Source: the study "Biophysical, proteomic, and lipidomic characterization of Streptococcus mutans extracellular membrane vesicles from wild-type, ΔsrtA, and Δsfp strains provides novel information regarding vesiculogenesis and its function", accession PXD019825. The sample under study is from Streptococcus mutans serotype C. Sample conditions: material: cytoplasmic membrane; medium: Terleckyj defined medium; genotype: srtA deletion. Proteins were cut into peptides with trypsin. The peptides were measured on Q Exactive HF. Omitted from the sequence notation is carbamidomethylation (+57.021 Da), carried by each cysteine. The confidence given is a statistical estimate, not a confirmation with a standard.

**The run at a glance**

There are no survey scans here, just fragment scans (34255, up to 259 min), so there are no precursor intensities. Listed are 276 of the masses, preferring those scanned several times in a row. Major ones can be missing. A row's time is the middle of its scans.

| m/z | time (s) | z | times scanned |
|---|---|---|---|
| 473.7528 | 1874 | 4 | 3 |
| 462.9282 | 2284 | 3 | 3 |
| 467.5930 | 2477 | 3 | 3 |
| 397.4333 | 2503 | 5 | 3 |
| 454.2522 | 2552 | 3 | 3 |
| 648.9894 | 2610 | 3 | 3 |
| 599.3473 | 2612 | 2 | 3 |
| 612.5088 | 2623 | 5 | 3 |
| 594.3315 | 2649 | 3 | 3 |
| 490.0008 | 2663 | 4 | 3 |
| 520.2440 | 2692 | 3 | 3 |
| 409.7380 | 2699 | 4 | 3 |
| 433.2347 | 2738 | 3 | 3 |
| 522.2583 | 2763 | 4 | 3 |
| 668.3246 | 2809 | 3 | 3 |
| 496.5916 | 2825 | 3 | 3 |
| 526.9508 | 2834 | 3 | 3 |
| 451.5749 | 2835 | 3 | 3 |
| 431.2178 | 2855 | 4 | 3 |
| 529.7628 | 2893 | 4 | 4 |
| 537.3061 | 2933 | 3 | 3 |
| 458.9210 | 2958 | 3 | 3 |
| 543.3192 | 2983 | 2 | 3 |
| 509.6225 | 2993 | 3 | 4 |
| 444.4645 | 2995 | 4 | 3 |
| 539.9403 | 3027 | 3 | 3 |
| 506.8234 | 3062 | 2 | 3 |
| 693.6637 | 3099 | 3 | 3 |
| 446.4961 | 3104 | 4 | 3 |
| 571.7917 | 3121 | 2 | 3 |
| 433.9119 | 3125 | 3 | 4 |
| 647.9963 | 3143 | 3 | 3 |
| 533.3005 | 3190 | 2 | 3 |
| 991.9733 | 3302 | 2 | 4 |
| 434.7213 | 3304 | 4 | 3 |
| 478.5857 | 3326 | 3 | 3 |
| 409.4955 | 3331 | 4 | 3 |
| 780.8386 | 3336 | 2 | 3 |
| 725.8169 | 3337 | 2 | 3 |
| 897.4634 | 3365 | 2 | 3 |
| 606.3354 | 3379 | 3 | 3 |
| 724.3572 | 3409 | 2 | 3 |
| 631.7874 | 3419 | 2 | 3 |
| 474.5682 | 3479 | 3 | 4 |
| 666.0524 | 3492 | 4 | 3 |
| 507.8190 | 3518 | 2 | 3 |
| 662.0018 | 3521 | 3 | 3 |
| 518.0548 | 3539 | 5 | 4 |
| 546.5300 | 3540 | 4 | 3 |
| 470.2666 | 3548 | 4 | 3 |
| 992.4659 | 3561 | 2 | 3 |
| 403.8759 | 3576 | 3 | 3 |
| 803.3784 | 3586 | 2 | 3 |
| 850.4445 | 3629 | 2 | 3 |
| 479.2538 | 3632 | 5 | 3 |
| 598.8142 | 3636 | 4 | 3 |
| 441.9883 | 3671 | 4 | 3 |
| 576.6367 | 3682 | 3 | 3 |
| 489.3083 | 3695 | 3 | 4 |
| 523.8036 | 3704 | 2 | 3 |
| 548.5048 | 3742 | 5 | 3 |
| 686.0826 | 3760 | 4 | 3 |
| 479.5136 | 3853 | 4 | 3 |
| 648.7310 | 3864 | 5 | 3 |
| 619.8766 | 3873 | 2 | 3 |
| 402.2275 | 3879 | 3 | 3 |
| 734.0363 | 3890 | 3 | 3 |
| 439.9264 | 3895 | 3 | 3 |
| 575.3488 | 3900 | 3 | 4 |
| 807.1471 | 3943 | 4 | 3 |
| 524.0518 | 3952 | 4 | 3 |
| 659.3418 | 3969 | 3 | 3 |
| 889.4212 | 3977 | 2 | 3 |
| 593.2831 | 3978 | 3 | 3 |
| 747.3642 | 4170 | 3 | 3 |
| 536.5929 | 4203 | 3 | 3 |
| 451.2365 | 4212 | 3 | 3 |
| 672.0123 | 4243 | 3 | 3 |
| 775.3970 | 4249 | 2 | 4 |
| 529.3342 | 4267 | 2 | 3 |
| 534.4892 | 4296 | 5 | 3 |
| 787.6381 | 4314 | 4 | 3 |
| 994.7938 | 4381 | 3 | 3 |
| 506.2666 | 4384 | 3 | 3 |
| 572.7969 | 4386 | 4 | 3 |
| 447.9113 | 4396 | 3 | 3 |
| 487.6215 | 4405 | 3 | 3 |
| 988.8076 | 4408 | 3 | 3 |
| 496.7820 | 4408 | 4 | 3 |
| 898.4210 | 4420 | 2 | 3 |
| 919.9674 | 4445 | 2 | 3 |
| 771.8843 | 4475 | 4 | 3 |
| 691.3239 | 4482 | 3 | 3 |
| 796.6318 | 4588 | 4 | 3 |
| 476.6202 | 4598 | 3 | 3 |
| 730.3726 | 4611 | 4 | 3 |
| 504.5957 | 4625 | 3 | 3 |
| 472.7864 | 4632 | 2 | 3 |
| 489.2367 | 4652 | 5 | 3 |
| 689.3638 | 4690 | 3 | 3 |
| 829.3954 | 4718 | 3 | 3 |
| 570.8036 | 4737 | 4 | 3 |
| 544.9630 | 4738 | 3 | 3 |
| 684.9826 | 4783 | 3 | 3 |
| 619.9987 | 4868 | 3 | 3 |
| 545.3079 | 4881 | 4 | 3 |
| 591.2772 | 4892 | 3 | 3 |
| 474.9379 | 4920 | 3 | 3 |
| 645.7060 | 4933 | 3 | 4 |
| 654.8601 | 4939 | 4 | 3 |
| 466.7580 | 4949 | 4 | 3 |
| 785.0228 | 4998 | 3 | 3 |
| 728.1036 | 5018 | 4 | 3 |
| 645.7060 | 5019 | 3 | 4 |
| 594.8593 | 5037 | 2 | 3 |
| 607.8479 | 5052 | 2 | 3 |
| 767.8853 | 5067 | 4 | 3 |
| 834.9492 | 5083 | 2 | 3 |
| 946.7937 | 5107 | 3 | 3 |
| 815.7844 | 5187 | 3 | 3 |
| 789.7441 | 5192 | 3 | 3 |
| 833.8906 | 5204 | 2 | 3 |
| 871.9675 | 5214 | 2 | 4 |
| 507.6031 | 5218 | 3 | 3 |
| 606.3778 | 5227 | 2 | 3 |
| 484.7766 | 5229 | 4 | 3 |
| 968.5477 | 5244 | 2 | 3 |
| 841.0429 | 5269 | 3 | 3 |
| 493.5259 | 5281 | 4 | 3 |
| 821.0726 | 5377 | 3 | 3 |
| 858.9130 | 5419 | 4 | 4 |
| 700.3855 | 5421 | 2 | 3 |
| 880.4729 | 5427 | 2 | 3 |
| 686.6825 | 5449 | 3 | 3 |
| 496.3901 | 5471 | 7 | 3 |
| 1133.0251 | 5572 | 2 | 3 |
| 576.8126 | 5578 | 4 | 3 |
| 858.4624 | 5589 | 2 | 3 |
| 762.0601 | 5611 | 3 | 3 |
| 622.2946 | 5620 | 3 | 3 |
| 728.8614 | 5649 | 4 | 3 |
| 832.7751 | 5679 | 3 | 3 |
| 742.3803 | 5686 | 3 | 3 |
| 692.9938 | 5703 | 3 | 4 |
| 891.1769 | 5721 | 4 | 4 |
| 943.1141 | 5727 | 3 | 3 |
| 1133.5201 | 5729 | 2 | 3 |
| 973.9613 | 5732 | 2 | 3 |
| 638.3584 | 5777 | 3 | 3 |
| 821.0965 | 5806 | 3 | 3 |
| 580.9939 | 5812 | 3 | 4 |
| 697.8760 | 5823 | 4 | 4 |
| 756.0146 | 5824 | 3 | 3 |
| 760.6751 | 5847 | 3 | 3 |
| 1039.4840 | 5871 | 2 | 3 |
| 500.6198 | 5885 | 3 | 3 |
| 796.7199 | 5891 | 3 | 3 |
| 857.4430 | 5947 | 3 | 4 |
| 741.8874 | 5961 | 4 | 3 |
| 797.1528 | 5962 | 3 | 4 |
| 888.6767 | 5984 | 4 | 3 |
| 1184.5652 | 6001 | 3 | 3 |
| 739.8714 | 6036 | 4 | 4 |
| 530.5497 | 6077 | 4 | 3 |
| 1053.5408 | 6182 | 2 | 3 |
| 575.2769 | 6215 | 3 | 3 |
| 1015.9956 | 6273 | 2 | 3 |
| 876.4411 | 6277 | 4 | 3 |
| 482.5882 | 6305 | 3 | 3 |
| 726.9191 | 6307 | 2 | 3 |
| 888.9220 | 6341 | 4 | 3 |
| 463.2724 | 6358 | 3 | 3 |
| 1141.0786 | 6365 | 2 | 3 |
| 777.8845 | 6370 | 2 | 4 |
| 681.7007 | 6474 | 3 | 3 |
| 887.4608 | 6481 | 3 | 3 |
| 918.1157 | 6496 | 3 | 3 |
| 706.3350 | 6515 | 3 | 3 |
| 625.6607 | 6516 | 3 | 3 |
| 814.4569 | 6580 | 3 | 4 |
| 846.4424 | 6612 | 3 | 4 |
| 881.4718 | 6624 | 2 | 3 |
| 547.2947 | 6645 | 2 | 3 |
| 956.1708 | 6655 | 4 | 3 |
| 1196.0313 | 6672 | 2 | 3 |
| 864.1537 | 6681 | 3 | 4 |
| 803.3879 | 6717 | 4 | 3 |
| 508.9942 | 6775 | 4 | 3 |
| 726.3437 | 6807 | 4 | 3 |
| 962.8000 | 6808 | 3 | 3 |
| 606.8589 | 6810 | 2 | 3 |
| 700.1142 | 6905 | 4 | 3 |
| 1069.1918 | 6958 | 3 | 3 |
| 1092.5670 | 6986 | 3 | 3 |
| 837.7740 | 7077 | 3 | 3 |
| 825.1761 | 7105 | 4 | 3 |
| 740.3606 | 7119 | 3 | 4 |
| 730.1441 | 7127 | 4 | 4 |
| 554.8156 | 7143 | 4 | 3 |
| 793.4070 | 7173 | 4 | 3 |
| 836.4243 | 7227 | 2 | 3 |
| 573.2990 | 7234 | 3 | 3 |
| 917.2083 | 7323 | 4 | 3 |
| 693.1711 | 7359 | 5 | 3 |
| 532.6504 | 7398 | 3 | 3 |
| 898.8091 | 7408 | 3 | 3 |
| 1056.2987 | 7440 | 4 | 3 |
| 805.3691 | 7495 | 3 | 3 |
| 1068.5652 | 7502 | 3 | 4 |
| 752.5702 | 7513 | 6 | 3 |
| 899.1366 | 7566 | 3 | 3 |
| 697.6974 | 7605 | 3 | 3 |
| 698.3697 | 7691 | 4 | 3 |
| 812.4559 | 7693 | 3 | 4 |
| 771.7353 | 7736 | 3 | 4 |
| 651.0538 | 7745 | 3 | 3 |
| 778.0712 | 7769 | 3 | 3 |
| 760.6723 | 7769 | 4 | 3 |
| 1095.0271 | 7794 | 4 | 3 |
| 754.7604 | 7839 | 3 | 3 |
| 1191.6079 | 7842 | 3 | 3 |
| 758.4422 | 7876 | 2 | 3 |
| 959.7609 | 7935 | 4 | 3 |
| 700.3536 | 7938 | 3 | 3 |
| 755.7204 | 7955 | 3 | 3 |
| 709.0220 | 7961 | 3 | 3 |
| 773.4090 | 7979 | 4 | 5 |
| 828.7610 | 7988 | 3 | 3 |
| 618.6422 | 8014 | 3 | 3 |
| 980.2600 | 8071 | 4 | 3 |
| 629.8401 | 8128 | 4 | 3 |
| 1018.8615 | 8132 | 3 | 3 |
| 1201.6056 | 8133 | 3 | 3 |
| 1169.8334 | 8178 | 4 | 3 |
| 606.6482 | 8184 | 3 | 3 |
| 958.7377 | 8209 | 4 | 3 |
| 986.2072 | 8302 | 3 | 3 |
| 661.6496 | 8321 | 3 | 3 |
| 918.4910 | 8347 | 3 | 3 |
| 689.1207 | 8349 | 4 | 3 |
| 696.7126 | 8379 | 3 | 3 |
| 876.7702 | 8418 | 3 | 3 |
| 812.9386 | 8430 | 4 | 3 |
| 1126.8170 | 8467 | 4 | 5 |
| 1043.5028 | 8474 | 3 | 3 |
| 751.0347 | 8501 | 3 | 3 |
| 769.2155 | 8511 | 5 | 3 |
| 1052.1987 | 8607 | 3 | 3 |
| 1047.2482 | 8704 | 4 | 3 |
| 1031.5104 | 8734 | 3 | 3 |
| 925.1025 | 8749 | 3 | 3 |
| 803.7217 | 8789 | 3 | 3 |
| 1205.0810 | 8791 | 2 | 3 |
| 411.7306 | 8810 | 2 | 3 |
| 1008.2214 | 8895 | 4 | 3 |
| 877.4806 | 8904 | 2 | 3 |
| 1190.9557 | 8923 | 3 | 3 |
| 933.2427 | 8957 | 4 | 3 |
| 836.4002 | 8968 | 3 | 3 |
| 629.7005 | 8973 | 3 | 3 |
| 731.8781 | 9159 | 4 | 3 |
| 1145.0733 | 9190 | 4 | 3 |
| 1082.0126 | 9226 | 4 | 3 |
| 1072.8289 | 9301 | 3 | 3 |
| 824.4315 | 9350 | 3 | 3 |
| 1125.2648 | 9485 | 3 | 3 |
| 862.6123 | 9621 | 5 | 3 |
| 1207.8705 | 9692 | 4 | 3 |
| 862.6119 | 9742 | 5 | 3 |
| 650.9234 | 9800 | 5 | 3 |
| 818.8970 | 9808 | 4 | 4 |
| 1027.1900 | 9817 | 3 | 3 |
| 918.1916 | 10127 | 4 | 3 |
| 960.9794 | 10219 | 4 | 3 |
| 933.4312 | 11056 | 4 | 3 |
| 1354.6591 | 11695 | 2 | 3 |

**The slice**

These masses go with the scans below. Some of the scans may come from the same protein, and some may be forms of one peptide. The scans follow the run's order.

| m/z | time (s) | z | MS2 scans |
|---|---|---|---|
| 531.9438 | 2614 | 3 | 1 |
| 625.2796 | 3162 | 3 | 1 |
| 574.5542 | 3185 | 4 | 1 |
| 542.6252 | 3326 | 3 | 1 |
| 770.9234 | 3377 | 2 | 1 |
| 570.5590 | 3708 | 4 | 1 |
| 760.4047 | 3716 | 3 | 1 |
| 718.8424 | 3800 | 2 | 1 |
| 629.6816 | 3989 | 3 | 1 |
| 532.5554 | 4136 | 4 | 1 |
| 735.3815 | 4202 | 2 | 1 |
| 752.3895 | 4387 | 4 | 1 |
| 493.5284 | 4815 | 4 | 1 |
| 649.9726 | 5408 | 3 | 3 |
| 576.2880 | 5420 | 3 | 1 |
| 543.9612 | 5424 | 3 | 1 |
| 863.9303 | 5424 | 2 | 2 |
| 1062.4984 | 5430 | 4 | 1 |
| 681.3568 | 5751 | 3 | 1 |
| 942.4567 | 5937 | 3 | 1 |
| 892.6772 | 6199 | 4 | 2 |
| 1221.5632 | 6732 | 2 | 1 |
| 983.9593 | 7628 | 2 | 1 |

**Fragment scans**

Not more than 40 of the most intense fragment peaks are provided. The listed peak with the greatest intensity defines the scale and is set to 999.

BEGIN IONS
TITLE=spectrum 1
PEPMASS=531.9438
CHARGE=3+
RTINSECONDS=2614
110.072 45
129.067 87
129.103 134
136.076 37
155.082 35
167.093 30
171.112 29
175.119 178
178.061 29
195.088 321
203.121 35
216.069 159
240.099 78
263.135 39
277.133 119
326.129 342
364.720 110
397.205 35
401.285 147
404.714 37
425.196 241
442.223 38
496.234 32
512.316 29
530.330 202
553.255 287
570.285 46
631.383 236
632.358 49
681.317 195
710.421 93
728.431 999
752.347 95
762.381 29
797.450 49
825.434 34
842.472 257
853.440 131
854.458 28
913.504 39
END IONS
ID: GHMVQQANPTELLR, 99%
Source protein: Quaternary amine transport ATP-binding protein (IGS65_007385, A0AAX1K1G4)
What each peak is: [(110.07, "imm. H"), (167.09, "a2"), (175.12, "y1"), (195.09, "b2"), (277.13, "b5++"), (326.13, "b3"), (364.72, "y6++"), (397.21, "a4"), (401.29, "y3"), (425.20, "b4"), (496.23, "HMVQ internal"), (512.32, "y4-H2O"), (530.33, "y4"), (553.26, "b5"), (631.38, "y5"), (681.32, "b6"), (710.42, "y6-H2O"), (728.43, "y6"), (752.35, "b7"), (842.47, "y7"), (913.50, "y8")]

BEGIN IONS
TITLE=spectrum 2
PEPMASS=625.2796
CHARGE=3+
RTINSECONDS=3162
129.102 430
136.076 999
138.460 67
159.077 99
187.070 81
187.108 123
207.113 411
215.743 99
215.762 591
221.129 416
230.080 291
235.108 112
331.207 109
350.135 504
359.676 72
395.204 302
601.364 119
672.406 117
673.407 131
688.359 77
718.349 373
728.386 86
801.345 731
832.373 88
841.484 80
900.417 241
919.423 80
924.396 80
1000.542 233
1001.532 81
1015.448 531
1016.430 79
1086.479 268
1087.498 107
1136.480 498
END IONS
ID: DAIYM(+15.99)KPDFSDEDGVR, 90%
Source protein: ATP-binding cassette domain-containing protein (IGS65_007565, A0AAX1K2G8)
What each peak is: [(136.08, "imm. Y"), (159.08, "a2"), (187.07, "b2"), (331.21, "y3"), (350.14, "DFS internal"), (924.40, "y8"), (1136.48, "y10")]

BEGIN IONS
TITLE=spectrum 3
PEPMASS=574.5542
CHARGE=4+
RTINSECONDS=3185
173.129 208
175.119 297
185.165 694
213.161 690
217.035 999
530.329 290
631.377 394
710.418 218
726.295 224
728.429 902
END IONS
Relative to scan 1, this peptide measures about 701.38 Da heavier. Shared peaks include scan 1's y1, y4, y5 and y6.
ID: IVVMDKGHM(+15.99)VQQANPTELLR, 50% or IVVM(+15.99)DKGHMVQQANPTELLR, 40%
Source protein: Quaternary amine transport ATP-binding protein (IGS65_007385, A0AAX1K1G4)
What each peak is (top candidate): [(175.12, "y1"), (185.17, "a2"), (213.16, "b2"), (530.33, "y4"), (631.38, "y5"), (710.42, "y6-H2O"), (728.43, "y6")]

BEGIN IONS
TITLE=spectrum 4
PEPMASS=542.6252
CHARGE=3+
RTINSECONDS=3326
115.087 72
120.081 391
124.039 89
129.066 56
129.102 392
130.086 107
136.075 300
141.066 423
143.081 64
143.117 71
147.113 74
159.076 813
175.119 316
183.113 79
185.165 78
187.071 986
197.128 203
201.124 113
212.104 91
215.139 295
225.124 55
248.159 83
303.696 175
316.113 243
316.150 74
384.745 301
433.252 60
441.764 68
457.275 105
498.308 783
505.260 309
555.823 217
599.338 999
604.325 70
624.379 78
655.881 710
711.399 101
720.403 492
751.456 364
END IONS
ID: GEEISDLNPVQLRR, 99%
Source protein: Quaternary amine transport ATP-binding protein (IGS65_007385, A0AAX1K1G4)
What each peak is: [(159.08, "a2"), (175.12, "y1"), (183.11, "IS-H2O internal"), (187.07, "b2"), (197.13, "PV internal"), (201.12, "IS internal"), (212.10, "NP internal"), (316.11, "b3"), (316.15, "ISD internal"), (384.75, "y6++"), (433.25, "y7-NH3++"), (441.76, "y7++"), (498.31, "y8++"), (555.82, "y9++"), (599.34, "y10++"), (655.88, "y11++"), (711.40, "y12-H2O++"), (720.40, "y12++"), (751.46, "y6-NH3")]

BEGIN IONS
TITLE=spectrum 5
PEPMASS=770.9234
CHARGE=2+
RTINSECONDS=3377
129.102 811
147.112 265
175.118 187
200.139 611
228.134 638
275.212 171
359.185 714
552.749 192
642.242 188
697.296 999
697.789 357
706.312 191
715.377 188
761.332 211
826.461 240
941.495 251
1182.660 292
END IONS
ID: NIMLKDPVSIAPDK, 90%
Source protein: Quaternary amine transport ATP-binding protein (IGS65_007385, A0AAX1K1G4)
What each peak is: [(129.10, "y1-H2O"), (147.11, "y1"), (200.14, "a2"), (228.13, "b2"), (715.38, "b6"), (826.46, "y8"), (941.50, "y9"), (1182.66, "b11")]

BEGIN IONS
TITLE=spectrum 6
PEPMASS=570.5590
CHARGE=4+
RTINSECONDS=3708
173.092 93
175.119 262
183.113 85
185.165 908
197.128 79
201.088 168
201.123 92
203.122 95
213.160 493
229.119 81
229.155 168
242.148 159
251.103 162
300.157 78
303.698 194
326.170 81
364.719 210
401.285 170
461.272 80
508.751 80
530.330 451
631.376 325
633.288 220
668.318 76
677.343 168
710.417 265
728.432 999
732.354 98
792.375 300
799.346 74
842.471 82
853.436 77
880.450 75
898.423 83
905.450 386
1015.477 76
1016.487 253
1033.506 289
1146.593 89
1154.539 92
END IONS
Compared with scan 1, this peptide measures about 685.40 Da heavier. The peaks in common include scan 1's y1, y3, y4, y5, y6, y6++ and y7.
ID: IVVMDKGHMVQQANPTELLR, 90%
Source protein: Quaternary amine transport ATP-binding protein (IGS65_007385, A0AAX1K1G4)
What each peak is: [(175.12, "y1"), (185.17, "a2"), (213.16, "b2"), (364.72, "y6++"), (401.29, "y3"), (530.33, "y4"), (631.38, "y5"), (710.42, "y6-H2O"), (728.43, "y6"), (842.47, "y7")]

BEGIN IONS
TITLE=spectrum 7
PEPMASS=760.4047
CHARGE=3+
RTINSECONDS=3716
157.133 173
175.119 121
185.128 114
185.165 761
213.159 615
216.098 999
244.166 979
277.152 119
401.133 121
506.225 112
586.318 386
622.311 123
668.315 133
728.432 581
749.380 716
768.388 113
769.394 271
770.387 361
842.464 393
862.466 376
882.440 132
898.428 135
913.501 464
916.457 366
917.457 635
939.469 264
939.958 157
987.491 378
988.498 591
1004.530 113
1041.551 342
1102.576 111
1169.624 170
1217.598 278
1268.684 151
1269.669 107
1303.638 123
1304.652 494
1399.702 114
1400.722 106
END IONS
Same neutral mass as scan 6, at another charge and at about the same time. The peaks in common include that scan's b2, y1, y6 and y7.
ID: IVVMDKGHMVQQANPTELLR, 90%
Source protein: Quaternary amine transport ATP-binding protein (IGS65_007385, A0AAX1K1G4)
What each peak is: [(175.12, "y1"), (185.17, "a2"), (213.16, "b2"), (728.43, "y6"), (842.46, "y7"), (862.47, "b8-H2O"), (913.50, "y8"), (939.96, "b17++"), (987.49, "b18-H2O++"), (1041.55, "y9"), (1169.62, "y10"), (1268.68, "y11"), (1399.70, "y12")]

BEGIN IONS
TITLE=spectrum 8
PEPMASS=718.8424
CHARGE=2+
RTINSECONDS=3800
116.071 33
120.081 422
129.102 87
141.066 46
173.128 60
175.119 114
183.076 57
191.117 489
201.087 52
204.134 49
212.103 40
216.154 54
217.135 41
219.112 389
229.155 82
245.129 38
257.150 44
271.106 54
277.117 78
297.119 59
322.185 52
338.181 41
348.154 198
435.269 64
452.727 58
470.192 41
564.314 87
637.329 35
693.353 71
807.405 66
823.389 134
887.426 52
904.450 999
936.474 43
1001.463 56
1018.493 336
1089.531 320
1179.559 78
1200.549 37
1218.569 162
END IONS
ID: AFEANPNEELFR, 99%
Source protein: Small ribosomal subunit protein bS20 (rpsT, Q8DU30)
What each peak is: [(120.08, "imm. F"), (175.12, "y1"), (183.08, "EA-H2O internal"), (191.12, "a2"), (201.09, "EA internal"), (212.10, "NP internal"), (219.11, "b2"), (277.12, "FE internal"), (322.19, "y2"), (348.15, "b3"), (435.27, "y3"), (452.73, "y7++"), (564.31, "y4"), (693.35, "y5"), (807.41, "y6"), (887.43, "y7-NH3"), (904.45, "y7"), (1001.46, "y8-NH3"), (1018.49, "y8"), (1089.53, "y9"), (1200.55, "y10-H2O"), (1218.57, "y10")]

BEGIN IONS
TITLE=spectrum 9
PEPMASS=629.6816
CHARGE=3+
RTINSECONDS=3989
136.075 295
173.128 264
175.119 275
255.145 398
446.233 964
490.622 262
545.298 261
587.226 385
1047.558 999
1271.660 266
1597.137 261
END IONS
ID: KMLDKIELEEIVPSSR, 90%
Source protein: ATP-binding cassette domain-containing protein (IGS65_007565, A0AAX1K2G8)
What each peak is: [(175.12, "y1"), (446.23, "y4"), (545.30, "y5"), (1271.66, "y11")]

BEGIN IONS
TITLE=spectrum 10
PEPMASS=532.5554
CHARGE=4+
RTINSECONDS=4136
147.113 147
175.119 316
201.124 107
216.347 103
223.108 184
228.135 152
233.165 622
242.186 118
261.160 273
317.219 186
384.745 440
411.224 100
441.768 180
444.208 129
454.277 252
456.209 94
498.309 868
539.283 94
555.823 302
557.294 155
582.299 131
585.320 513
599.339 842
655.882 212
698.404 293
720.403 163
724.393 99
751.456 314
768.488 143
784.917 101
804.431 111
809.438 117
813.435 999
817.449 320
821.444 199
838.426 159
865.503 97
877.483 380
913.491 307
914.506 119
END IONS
Against scan 4, the neutral mass is about 501.34 Da heavier. Recurring here: that scan's y1, y6++, y7++, y8++, y9++, y10++, y11++ and y12++. Moved by the same mass: that scan's b3 to 817.45 (b7 here).
ID: IFIKGEEISDLNPVQLRR, 99%
Source protein: Quaternary amine transport ATP-binding protein (IGS65_007385, A0AAX1K1G4)
What each peak is: [(175.12, "y1"), (201.12, "IS internal"), (228.14, "LN internal"), (233.17, "a2"), (242.19, "IK internal"), (261.16, "b2"), (384.75, "y6++"), (441.77, "y7++"), (444.21, "KGEE internal"), (498.31, "y8++"), (555.82, "y9++"), (585.32, "y15+++"), (599.34, "y10++"), (655.88, "y11++"), (720.40, "y12++"), (751.46, "y6-NH3"), (768.49, "y6"), (784.92, "y13++"), (804.43, "y14-H2O++"), (813.44, "y14++"), (817.45, "b7"), (865.50, "y7-NH3"), (877.48, "y15++")]

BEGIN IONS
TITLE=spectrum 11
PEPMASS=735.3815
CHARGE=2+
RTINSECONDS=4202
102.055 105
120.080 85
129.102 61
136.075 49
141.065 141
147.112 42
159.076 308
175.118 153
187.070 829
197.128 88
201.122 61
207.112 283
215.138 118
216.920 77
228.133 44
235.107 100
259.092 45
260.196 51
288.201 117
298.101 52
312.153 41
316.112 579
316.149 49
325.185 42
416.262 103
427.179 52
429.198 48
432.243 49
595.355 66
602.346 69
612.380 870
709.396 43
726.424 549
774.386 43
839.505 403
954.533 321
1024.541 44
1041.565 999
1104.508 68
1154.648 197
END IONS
Against scan 4, this peptide measures about 156.11 Da lighter. Shared peaks include that scan's b2, b3 and y1.
ID: GEEISDLNPVQLR, 99%
Source protein: Quaternary amine transport ATP-binding protein (IGS65_007385, A0AAX1K1G4)
What each peak is: [(102.06, "imm. E"), (159.08, "a2"), (175.12, "y1"), (187.07, "b2"), (197.13, "PV internal"), (201.12, "IS internal"), (228.13, "LN internal"), (259.09, "EE internal"), (288.20, "y2"), (298.10, "b3-H2O"), (316.11, "b3"), (316.15, "ISD internal"), (325.19, "LNP internal"), (416.26, "y3"), (429.20, "b4"), (595.36, "y5-NH3"), (612.38, "y5"), (709.40, "y6-NH3"), (726.42, "y6"), (839.51, "y7"), (954.53, "y8"), (1024.54, "y9-NH3"), (1041.57, "y9"), (1154.65, "y10")]

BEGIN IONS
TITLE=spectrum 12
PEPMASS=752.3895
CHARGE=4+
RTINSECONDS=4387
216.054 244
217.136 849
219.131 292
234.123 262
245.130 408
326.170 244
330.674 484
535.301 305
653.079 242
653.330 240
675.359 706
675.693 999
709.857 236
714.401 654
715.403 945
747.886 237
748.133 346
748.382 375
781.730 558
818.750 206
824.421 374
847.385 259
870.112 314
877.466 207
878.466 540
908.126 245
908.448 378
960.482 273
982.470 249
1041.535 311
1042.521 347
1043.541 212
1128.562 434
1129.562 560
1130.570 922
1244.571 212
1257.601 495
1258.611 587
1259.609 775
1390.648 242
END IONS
ID: unidentified

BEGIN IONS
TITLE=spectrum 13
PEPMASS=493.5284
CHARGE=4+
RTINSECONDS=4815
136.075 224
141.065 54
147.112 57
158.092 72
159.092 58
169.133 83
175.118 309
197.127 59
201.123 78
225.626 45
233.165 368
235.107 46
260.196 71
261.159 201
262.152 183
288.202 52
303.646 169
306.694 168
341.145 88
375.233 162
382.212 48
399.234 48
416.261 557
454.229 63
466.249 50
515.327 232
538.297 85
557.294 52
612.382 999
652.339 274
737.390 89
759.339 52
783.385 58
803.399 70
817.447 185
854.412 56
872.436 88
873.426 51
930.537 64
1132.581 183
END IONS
Compared with scan 10, this peptide measures about 156.11 Da lighter. Shared peaks include scan 10's b2, b7 and y1. Moved by the same mass, divided by the ion's charge: scan 10's y6 to 612.38 (y5 here), y6++ to 306.69 (y5++ here).
ID: IFIKGEEISDLNPVQLR, 99%
Source protein: Quaternary amine transport ATP-binding protein (IGS65_007385, A0AAX1K1G4)
What each peak is: [(158.09, "y1-NH3"), (169.13, "PV-CO internal"), (175.12, "y1"), (197.13, "PV internal"), (201.12, "IS internal"), (233.17, "a2"), (261.16, "b2"), (288.20, "y2"), (306.69, "y5++"), (399.23, "y3-NH3"), (416.26, "y3"), (515.33, "y4"), (612.38, "y5"), (817.45, "b7"), (930.54, "b8"), (1132.58, "b10")]

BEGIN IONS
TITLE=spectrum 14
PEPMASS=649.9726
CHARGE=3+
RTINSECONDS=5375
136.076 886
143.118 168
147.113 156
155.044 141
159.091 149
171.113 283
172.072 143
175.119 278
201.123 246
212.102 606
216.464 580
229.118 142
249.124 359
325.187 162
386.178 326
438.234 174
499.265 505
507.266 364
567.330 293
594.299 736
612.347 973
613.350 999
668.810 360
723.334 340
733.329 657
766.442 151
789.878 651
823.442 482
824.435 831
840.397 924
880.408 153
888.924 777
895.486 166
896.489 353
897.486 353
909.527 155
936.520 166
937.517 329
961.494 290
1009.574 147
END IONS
ID: unidentified
Several fragments fit a peptide of similar m/z: RNDLIPNLLETVKGYAK (3+), giving y1 147.11, b3 386.18, y4 438.23, b4 499.27, b5 612.35, y7 766.44, b7 823.44, y8 895.49, b8 936.52

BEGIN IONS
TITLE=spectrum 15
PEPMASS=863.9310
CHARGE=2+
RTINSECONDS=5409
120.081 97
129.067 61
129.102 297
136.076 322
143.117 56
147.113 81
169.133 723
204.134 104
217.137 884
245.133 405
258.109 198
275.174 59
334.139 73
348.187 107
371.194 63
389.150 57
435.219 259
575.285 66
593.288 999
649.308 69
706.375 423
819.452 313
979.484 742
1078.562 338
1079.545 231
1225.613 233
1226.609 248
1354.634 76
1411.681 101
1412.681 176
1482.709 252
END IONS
ID: IMAGEFVCLIGTSGSGK, 99%
Source protein: Quaternary amine transport ATP-binding protein (IGS65_007385, A0AAX1K1G4)
What each peak is: [(120.08, "imm. F"), (129.07, "AG internal"), (129.10, "y1-H2O"), (147.11, "y1"), (204.13, "y2"), (217.14, "a2"), (245.13, "b2"), (258.11, "AGE internal"), (334.14, "GEF internal"), (348.19, "y4"), (389.15, "MAGE internal"), (435.22, "y5"), (575.29, "y7-H2O"), (593.29, "y7"), (649.31, "b6"), (706.38, "y8"), (819.45, "y9"), (979.48, "y10"), (1078.56, "y11"), (1225.61, "y12"), (1226.61, "y12 isotope"), (1411.68, "y14"), (1482.71, "y15")]

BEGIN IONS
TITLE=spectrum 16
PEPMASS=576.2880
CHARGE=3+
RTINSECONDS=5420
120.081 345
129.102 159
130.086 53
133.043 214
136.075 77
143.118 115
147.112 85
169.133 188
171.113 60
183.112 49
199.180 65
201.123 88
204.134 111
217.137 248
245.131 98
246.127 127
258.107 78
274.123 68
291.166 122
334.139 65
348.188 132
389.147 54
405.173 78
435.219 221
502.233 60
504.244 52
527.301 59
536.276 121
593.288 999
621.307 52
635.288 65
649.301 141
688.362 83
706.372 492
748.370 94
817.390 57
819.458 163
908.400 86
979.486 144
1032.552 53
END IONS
Same neutral mass as scan 15, at another charge and at about the same time. Shared peaks include scan 15's y1, y2, y4, y5, y7, y8, y9 and y10.
ID: IMAGEFVCLIGTSGSGK, 99%
Source protein: Quaternary amine transport ATP-binding protein (IGS65_007385, A0AAX1K1G4)
What each peak is: [(120.08, "imm. F"), (129.10, "y1-H2O"), (130.09, "y1-NH3"), (133.04, "imm. C(cam)"), (143.12, "IG-CO internal"), (147.11, "y1"), (171.11, "IG internal"), (204.13, "y2"), (217.14, "a2"), (245.13, "b2"), (246.13, "CL-CO internal"), (258.11, "AGE internal"), (274.12, "CL internal"), (291.17, "y3"), (334.14, "GEF internal"), (348.19, "y4"), (389.15, "MAGE internal"), (435.22, "y5"), (502.23, "b5"), (593.29, "y7"), (621.31, "a6"), (649.30, "b6"), (688.36, "y8-H2O"), (706.37, "y8"), (748.37, "b7"), (819.46, "y9"), (908.40, "b8"), (979.49, "y10")]

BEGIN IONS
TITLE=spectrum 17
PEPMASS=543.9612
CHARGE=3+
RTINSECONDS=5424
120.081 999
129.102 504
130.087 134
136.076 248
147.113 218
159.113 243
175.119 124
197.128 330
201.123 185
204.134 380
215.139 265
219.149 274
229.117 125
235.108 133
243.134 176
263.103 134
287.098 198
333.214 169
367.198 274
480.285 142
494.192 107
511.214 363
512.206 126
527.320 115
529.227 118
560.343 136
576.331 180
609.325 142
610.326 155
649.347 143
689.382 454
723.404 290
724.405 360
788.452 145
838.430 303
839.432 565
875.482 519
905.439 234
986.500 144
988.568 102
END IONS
ID: EIGNDLLSVENLSVK, 99%
Source protein: ATP-binding cassette domain-containing protein (IGS65_007565, A0AAX1K2G8)
What each peak is: [(129.10, "y1-H2O"), (130.09, "y1-NH3"), (147.11, "y1"), (215.14, "a2"), (243.13, "b2"), (287.10, "GND internal"), (333.21, "y3"), (511.21, "b5-H2O"), (529.23, "b5"), (560.34, "y5"), (689.38, "y6"), (788.45, "y7"), (875.48, "y8"), (988.57, "y9")]
Likely interfering peptide: KLGIDFDDLELYGK (3+), giving y2 204.13, y3 367.20, y4 480.29, b5 527.32, y5 609.33

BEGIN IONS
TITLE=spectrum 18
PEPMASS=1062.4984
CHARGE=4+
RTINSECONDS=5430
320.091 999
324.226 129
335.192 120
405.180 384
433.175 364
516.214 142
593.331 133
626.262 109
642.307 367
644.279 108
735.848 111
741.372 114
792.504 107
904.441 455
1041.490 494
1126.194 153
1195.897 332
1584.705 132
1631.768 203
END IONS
ID: no peptide assigned
Several fragments fit a peptide of similar m/z: DM(+15.99)GLTQPILGPDGFNDEKYVEGAGAANTNNVHYVSGYSTK (4+), giving b3 320.09, y3 335.19, b4 433.18, y6 642.31, y8 904.44

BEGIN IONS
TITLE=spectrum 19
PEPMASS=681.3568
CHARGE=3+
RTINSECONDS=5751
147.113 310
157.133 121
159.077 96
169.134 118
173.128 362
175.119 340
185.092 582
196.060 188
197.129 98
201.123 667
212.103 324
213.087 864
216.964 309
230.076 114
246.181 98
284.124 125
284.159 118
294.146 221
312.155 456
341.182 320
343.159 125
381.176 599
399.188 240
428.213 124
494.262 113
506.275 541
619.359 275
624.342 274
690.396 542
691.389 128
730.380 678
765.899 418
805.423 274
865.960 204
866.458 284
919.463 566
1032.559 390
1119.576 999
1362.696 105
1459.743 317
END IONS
ID: DPVSIAPDKSLNDAISLMR, 99%
Source protein: Quaternary amine transport ATP-binding protein (IGS65_007385, A0AAX1K1G4)
What each peak is: [(169.13, "PV-CO internal"), (173.13, "SI-CO internal"), (175.12, "y1"), (185.09, "a2"), (197.13, "PV internal"), (201.12, "SI internal"), (213.09, "b2"), (230.08, "ND internal"), (284.12, "APD internal"), (284.16, "a3"), (294.15, "b3-H2O"), (312.16, "b3"), (341.18, "PDK internal"), (343.16, "LND internal"), (381.18, "b4-H2O"), (399.19, "b4"), (428.21, "PDKS internal"), (494.26, "b5-H2O"), (506.28, "y4"), (619.36, "y5"), (624.34, "y11++"), (690.40, "y6"), (730.38, "y13++"), (765.90, "y14++"), (805.42, "y7"), (865.96, "y16++"), (866.46, "y16++ isotope"), (919.46, "y8"), (1032.56, "y9"), (1119.58, "y10"), (1362.70, "y12"), (1459.74, "y13")]

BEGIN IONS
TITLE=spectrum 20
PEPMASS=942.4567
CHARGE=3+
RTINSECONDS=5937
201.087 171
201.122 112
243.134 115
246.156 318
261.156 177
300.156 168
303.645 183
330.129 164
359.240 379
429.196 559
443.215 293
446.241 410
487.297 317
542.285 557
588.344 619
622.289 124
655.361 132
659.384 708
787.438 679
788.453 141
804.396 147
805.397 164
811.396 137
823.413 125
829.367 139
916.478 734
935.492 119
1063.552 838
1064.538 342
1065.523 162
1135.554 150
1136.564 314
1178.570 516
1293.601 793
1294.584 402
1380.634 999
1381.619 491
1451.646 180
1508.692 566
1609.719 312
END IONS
ID: unidentified

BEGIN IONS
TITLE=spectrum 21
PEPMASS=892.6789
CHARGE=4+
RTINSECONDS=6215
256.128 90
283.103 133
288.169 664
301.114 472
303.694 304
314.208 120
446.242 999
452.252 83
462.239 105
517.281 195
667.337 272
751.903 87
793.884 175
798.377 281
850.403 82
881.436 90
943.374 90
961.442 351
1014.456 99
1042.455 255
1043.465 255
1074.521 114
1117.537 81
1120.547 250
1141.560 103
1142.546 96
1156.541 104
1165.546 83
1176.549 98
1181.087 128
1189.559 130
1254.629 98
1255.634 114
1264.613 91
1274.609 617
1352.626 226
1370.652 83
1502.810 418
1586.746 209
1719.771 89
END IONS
ID: DGQIIEQGNHQSLLADKGFYYDLYMSQFSAK via the M+1 peak, 85% or anything else, 15%
Source protein: ABC transporter ATP-binding protein (IGS65_003640, A0AAX1K461)
What each peak is: [(283.10, "b3-H2O"), (301.11, "b3"), (314.21, "SLL internal"), (452.25, "y4"), (667.34, "y6"), (798.38, "y7"), (961.44, "y8"), (1074.52, "y9"), (1165.55, "y20-NH3++"), (1189.56, "y10"), (1352.63, "y11"), (1719.77, "y14")]

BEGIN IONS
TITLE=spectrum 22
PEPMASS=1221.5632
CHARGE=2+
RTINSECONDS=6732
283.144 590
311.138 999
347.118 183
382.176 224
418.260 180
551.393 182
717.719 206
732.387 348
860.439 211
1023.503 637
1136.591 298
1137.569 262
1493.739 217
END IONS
ID: FYAWCGYEDILYQANETAVK via the M+1 peak, 90%
Source protein: Esterase family protein (IGS65_001445, A0AAX1K348)
What each peak is: [(283.14, "a2"), (311.14, "b2"), (347.12, "WC internal"), (382.18, "b3"), (418.26, "y4"), (732.39, "y7"), (860.44, "y8"), (1023.50, "y9"), (1136.59, "y10"), (1493.74, "y13")]

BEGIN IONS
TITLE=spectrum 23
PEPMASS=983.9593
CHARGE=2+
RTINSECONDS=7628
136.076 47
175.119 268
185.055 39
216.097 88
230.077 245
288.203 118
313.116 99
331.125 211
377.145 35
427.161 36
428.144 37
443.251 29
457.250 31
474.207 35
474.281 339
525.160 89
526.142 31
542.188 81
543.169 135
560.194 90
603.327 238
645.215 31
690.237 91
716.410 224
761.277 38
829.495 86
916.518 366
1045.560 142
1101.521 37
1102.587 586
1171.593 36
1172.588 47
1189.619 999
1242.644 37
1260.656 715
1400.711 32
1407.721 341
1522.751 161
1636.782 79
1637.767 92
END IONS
ID: DNTNDFASGESILEWIR, 99%
Source protein: ATP-binding cassette domain-containing protein (IGS65_007565, A0AAX1K2G8)
What each peak is: [(175.12, "y1"), (216.10, "NT internal"), (230.08, "b2"), (288.20, "y2"), (313.12, "b3-H2O"), (331.13, "b3"), (377.15, "NDF internal"), (427.16, "b4-H2O"), (428.14, "b4-NH3"), (443.25, "ESIL internal"), (457.25, "y3-NH3"), (474.28, "y3"), (542.19, "b5-H2O"), (543.17, "b5-NH3"), (560.19, "b5"), (603.33, "y4"), (690.24, "b6-NH3"), (716.41, "y5"), (761.28, "b7-NH3"), (829.50, "y6"), (916.52, "y7"), (1045.56, "y8"), (1102.59, "y9"), (1172.59, "y10-NH3"), (1189.62, "y10"), (1242.64, "y11-H2O"), (1260.66, "y11"), (1407.72, "y12"), (1522.75, "y13"), (1636.78, "y14")]

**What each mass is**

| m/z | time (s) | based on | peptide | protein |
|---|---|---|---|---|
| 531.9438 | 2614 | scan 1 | GHMVQQANPTELLR | Quaternary amine transport ATP-binding protein (A0AAX1K1G4) |
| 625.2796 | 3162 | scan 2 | DAIYM(+15.99)KPDFSDEDGVR | ATP-binding cassette domain-containing protein (A0AAX1K2G8) |
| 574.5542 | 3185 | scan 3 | IVVMDKGHM(+15.99)VQQANPTELLR (site uncertain) | Quaternary amine transport ATP-binding protein (A0AAX1K1G4) |
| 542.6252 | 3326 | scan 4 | GEEISDLNPVQLRR | Quaternary amine transport ATP-binding protein (A0AAX1K1G4) |
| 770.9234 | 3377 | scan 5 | NIMLKDPVSIAPDK | Quaternary amine transport ATP-binding protein (A0AAX1K1G4) |
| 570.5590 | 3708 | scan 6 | IVVMDKGHMVQQANPTELLR | Quaternary amine transport ATP-binding protein (A0AAX1K1G4) |
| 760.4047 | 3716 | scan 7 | IVVMDKGHMVQQANPTELLR | Quaternary amine transport ATP-binding protein (A0AAX1K1G4) |
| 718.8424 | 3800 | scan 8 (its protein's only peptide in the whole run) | AFEANPNEELFR | rpsT (rests on one peptide) |
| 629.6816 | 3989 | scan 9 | KMLDKIELEEIVPSSR | ATP-binding cassette domain-containing protein (A0AAX1K2G8) |
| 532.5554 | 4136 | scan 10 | IFIKGEEISDLNPVQLRR | Quaternary amine transport ATP-binding protein (A0AAX1K1G4) |
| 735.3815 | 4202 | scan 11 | GEEISDLNPVQLR | Quaternary amine transport ATP-binding protein (A0AAX1K1G4) |
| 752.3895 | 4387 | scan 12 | unassigned | - |
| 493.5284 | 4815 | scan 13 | IFIKGEEISDLNPVQLR | Quaternary amine transport ATP-binding protein (A0AAX1K1G4) |
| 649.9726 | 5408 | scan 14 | unassigned | - |
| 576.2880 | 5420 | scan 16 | IMAGEFVCLIGTSGSGK | Quaternary amine transport ATP-binding protein (A0AAX1K1G4) |
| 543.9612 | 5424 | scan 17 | EIGNDLLSVENLSVK | ATP-binding cassette domain-containing protein (A0AAX1K2G8) |
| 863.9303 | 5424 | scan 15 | IMAGEFVCLIGTSGSGK | Quaternary amine transport ATP-binding protein (A0AAX1K1G4) |
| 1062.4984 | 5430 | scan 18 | unassigned | - |
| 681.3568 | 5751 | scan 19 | DPVSIAPDKSLNDAISLMR | Quaternary amine transport ATP-binding protein (A0AAX1K1G4) |
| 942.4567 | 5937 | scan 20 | unassigned | - |
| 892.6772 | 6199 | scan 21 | DGQIIEQGNHQSLLADKGFYYDLYMSQFSAK via the M+1 peak | ABC transporter ATP-binding protein (A0AAX1K461) |
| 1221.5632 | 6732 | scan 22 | FYAWCGYEDILYQANETAVK via the M+1 peak | Esterase family protein (A0AAX1K348) |
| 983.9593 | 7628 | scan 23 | DNTNDFASGESILEWIR | ATP-binding cassette domain-containing protein (A0AAX1K2G8) |

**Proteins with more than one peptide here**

- Scans 1, 3, 4, 5, 6, 7, 10, 11, 13, 15, 16 and 19: 9 peptides of Quaternary amine transport ATP-binding protein (IGS65_007385, A0AAX1K1G4). These scans cover residues 29-45, 63-80, 210-229 and 257-280 of its 383 residues.
- Scans 2, 9, 17 and 23: 4 peptides of ATP-binding cassette domain-containing protein (IGS65_007565, A0AAX1K2G8). These scans cover residues 100-115, 287-302, 314-328 and 389-405 of its 539 residues.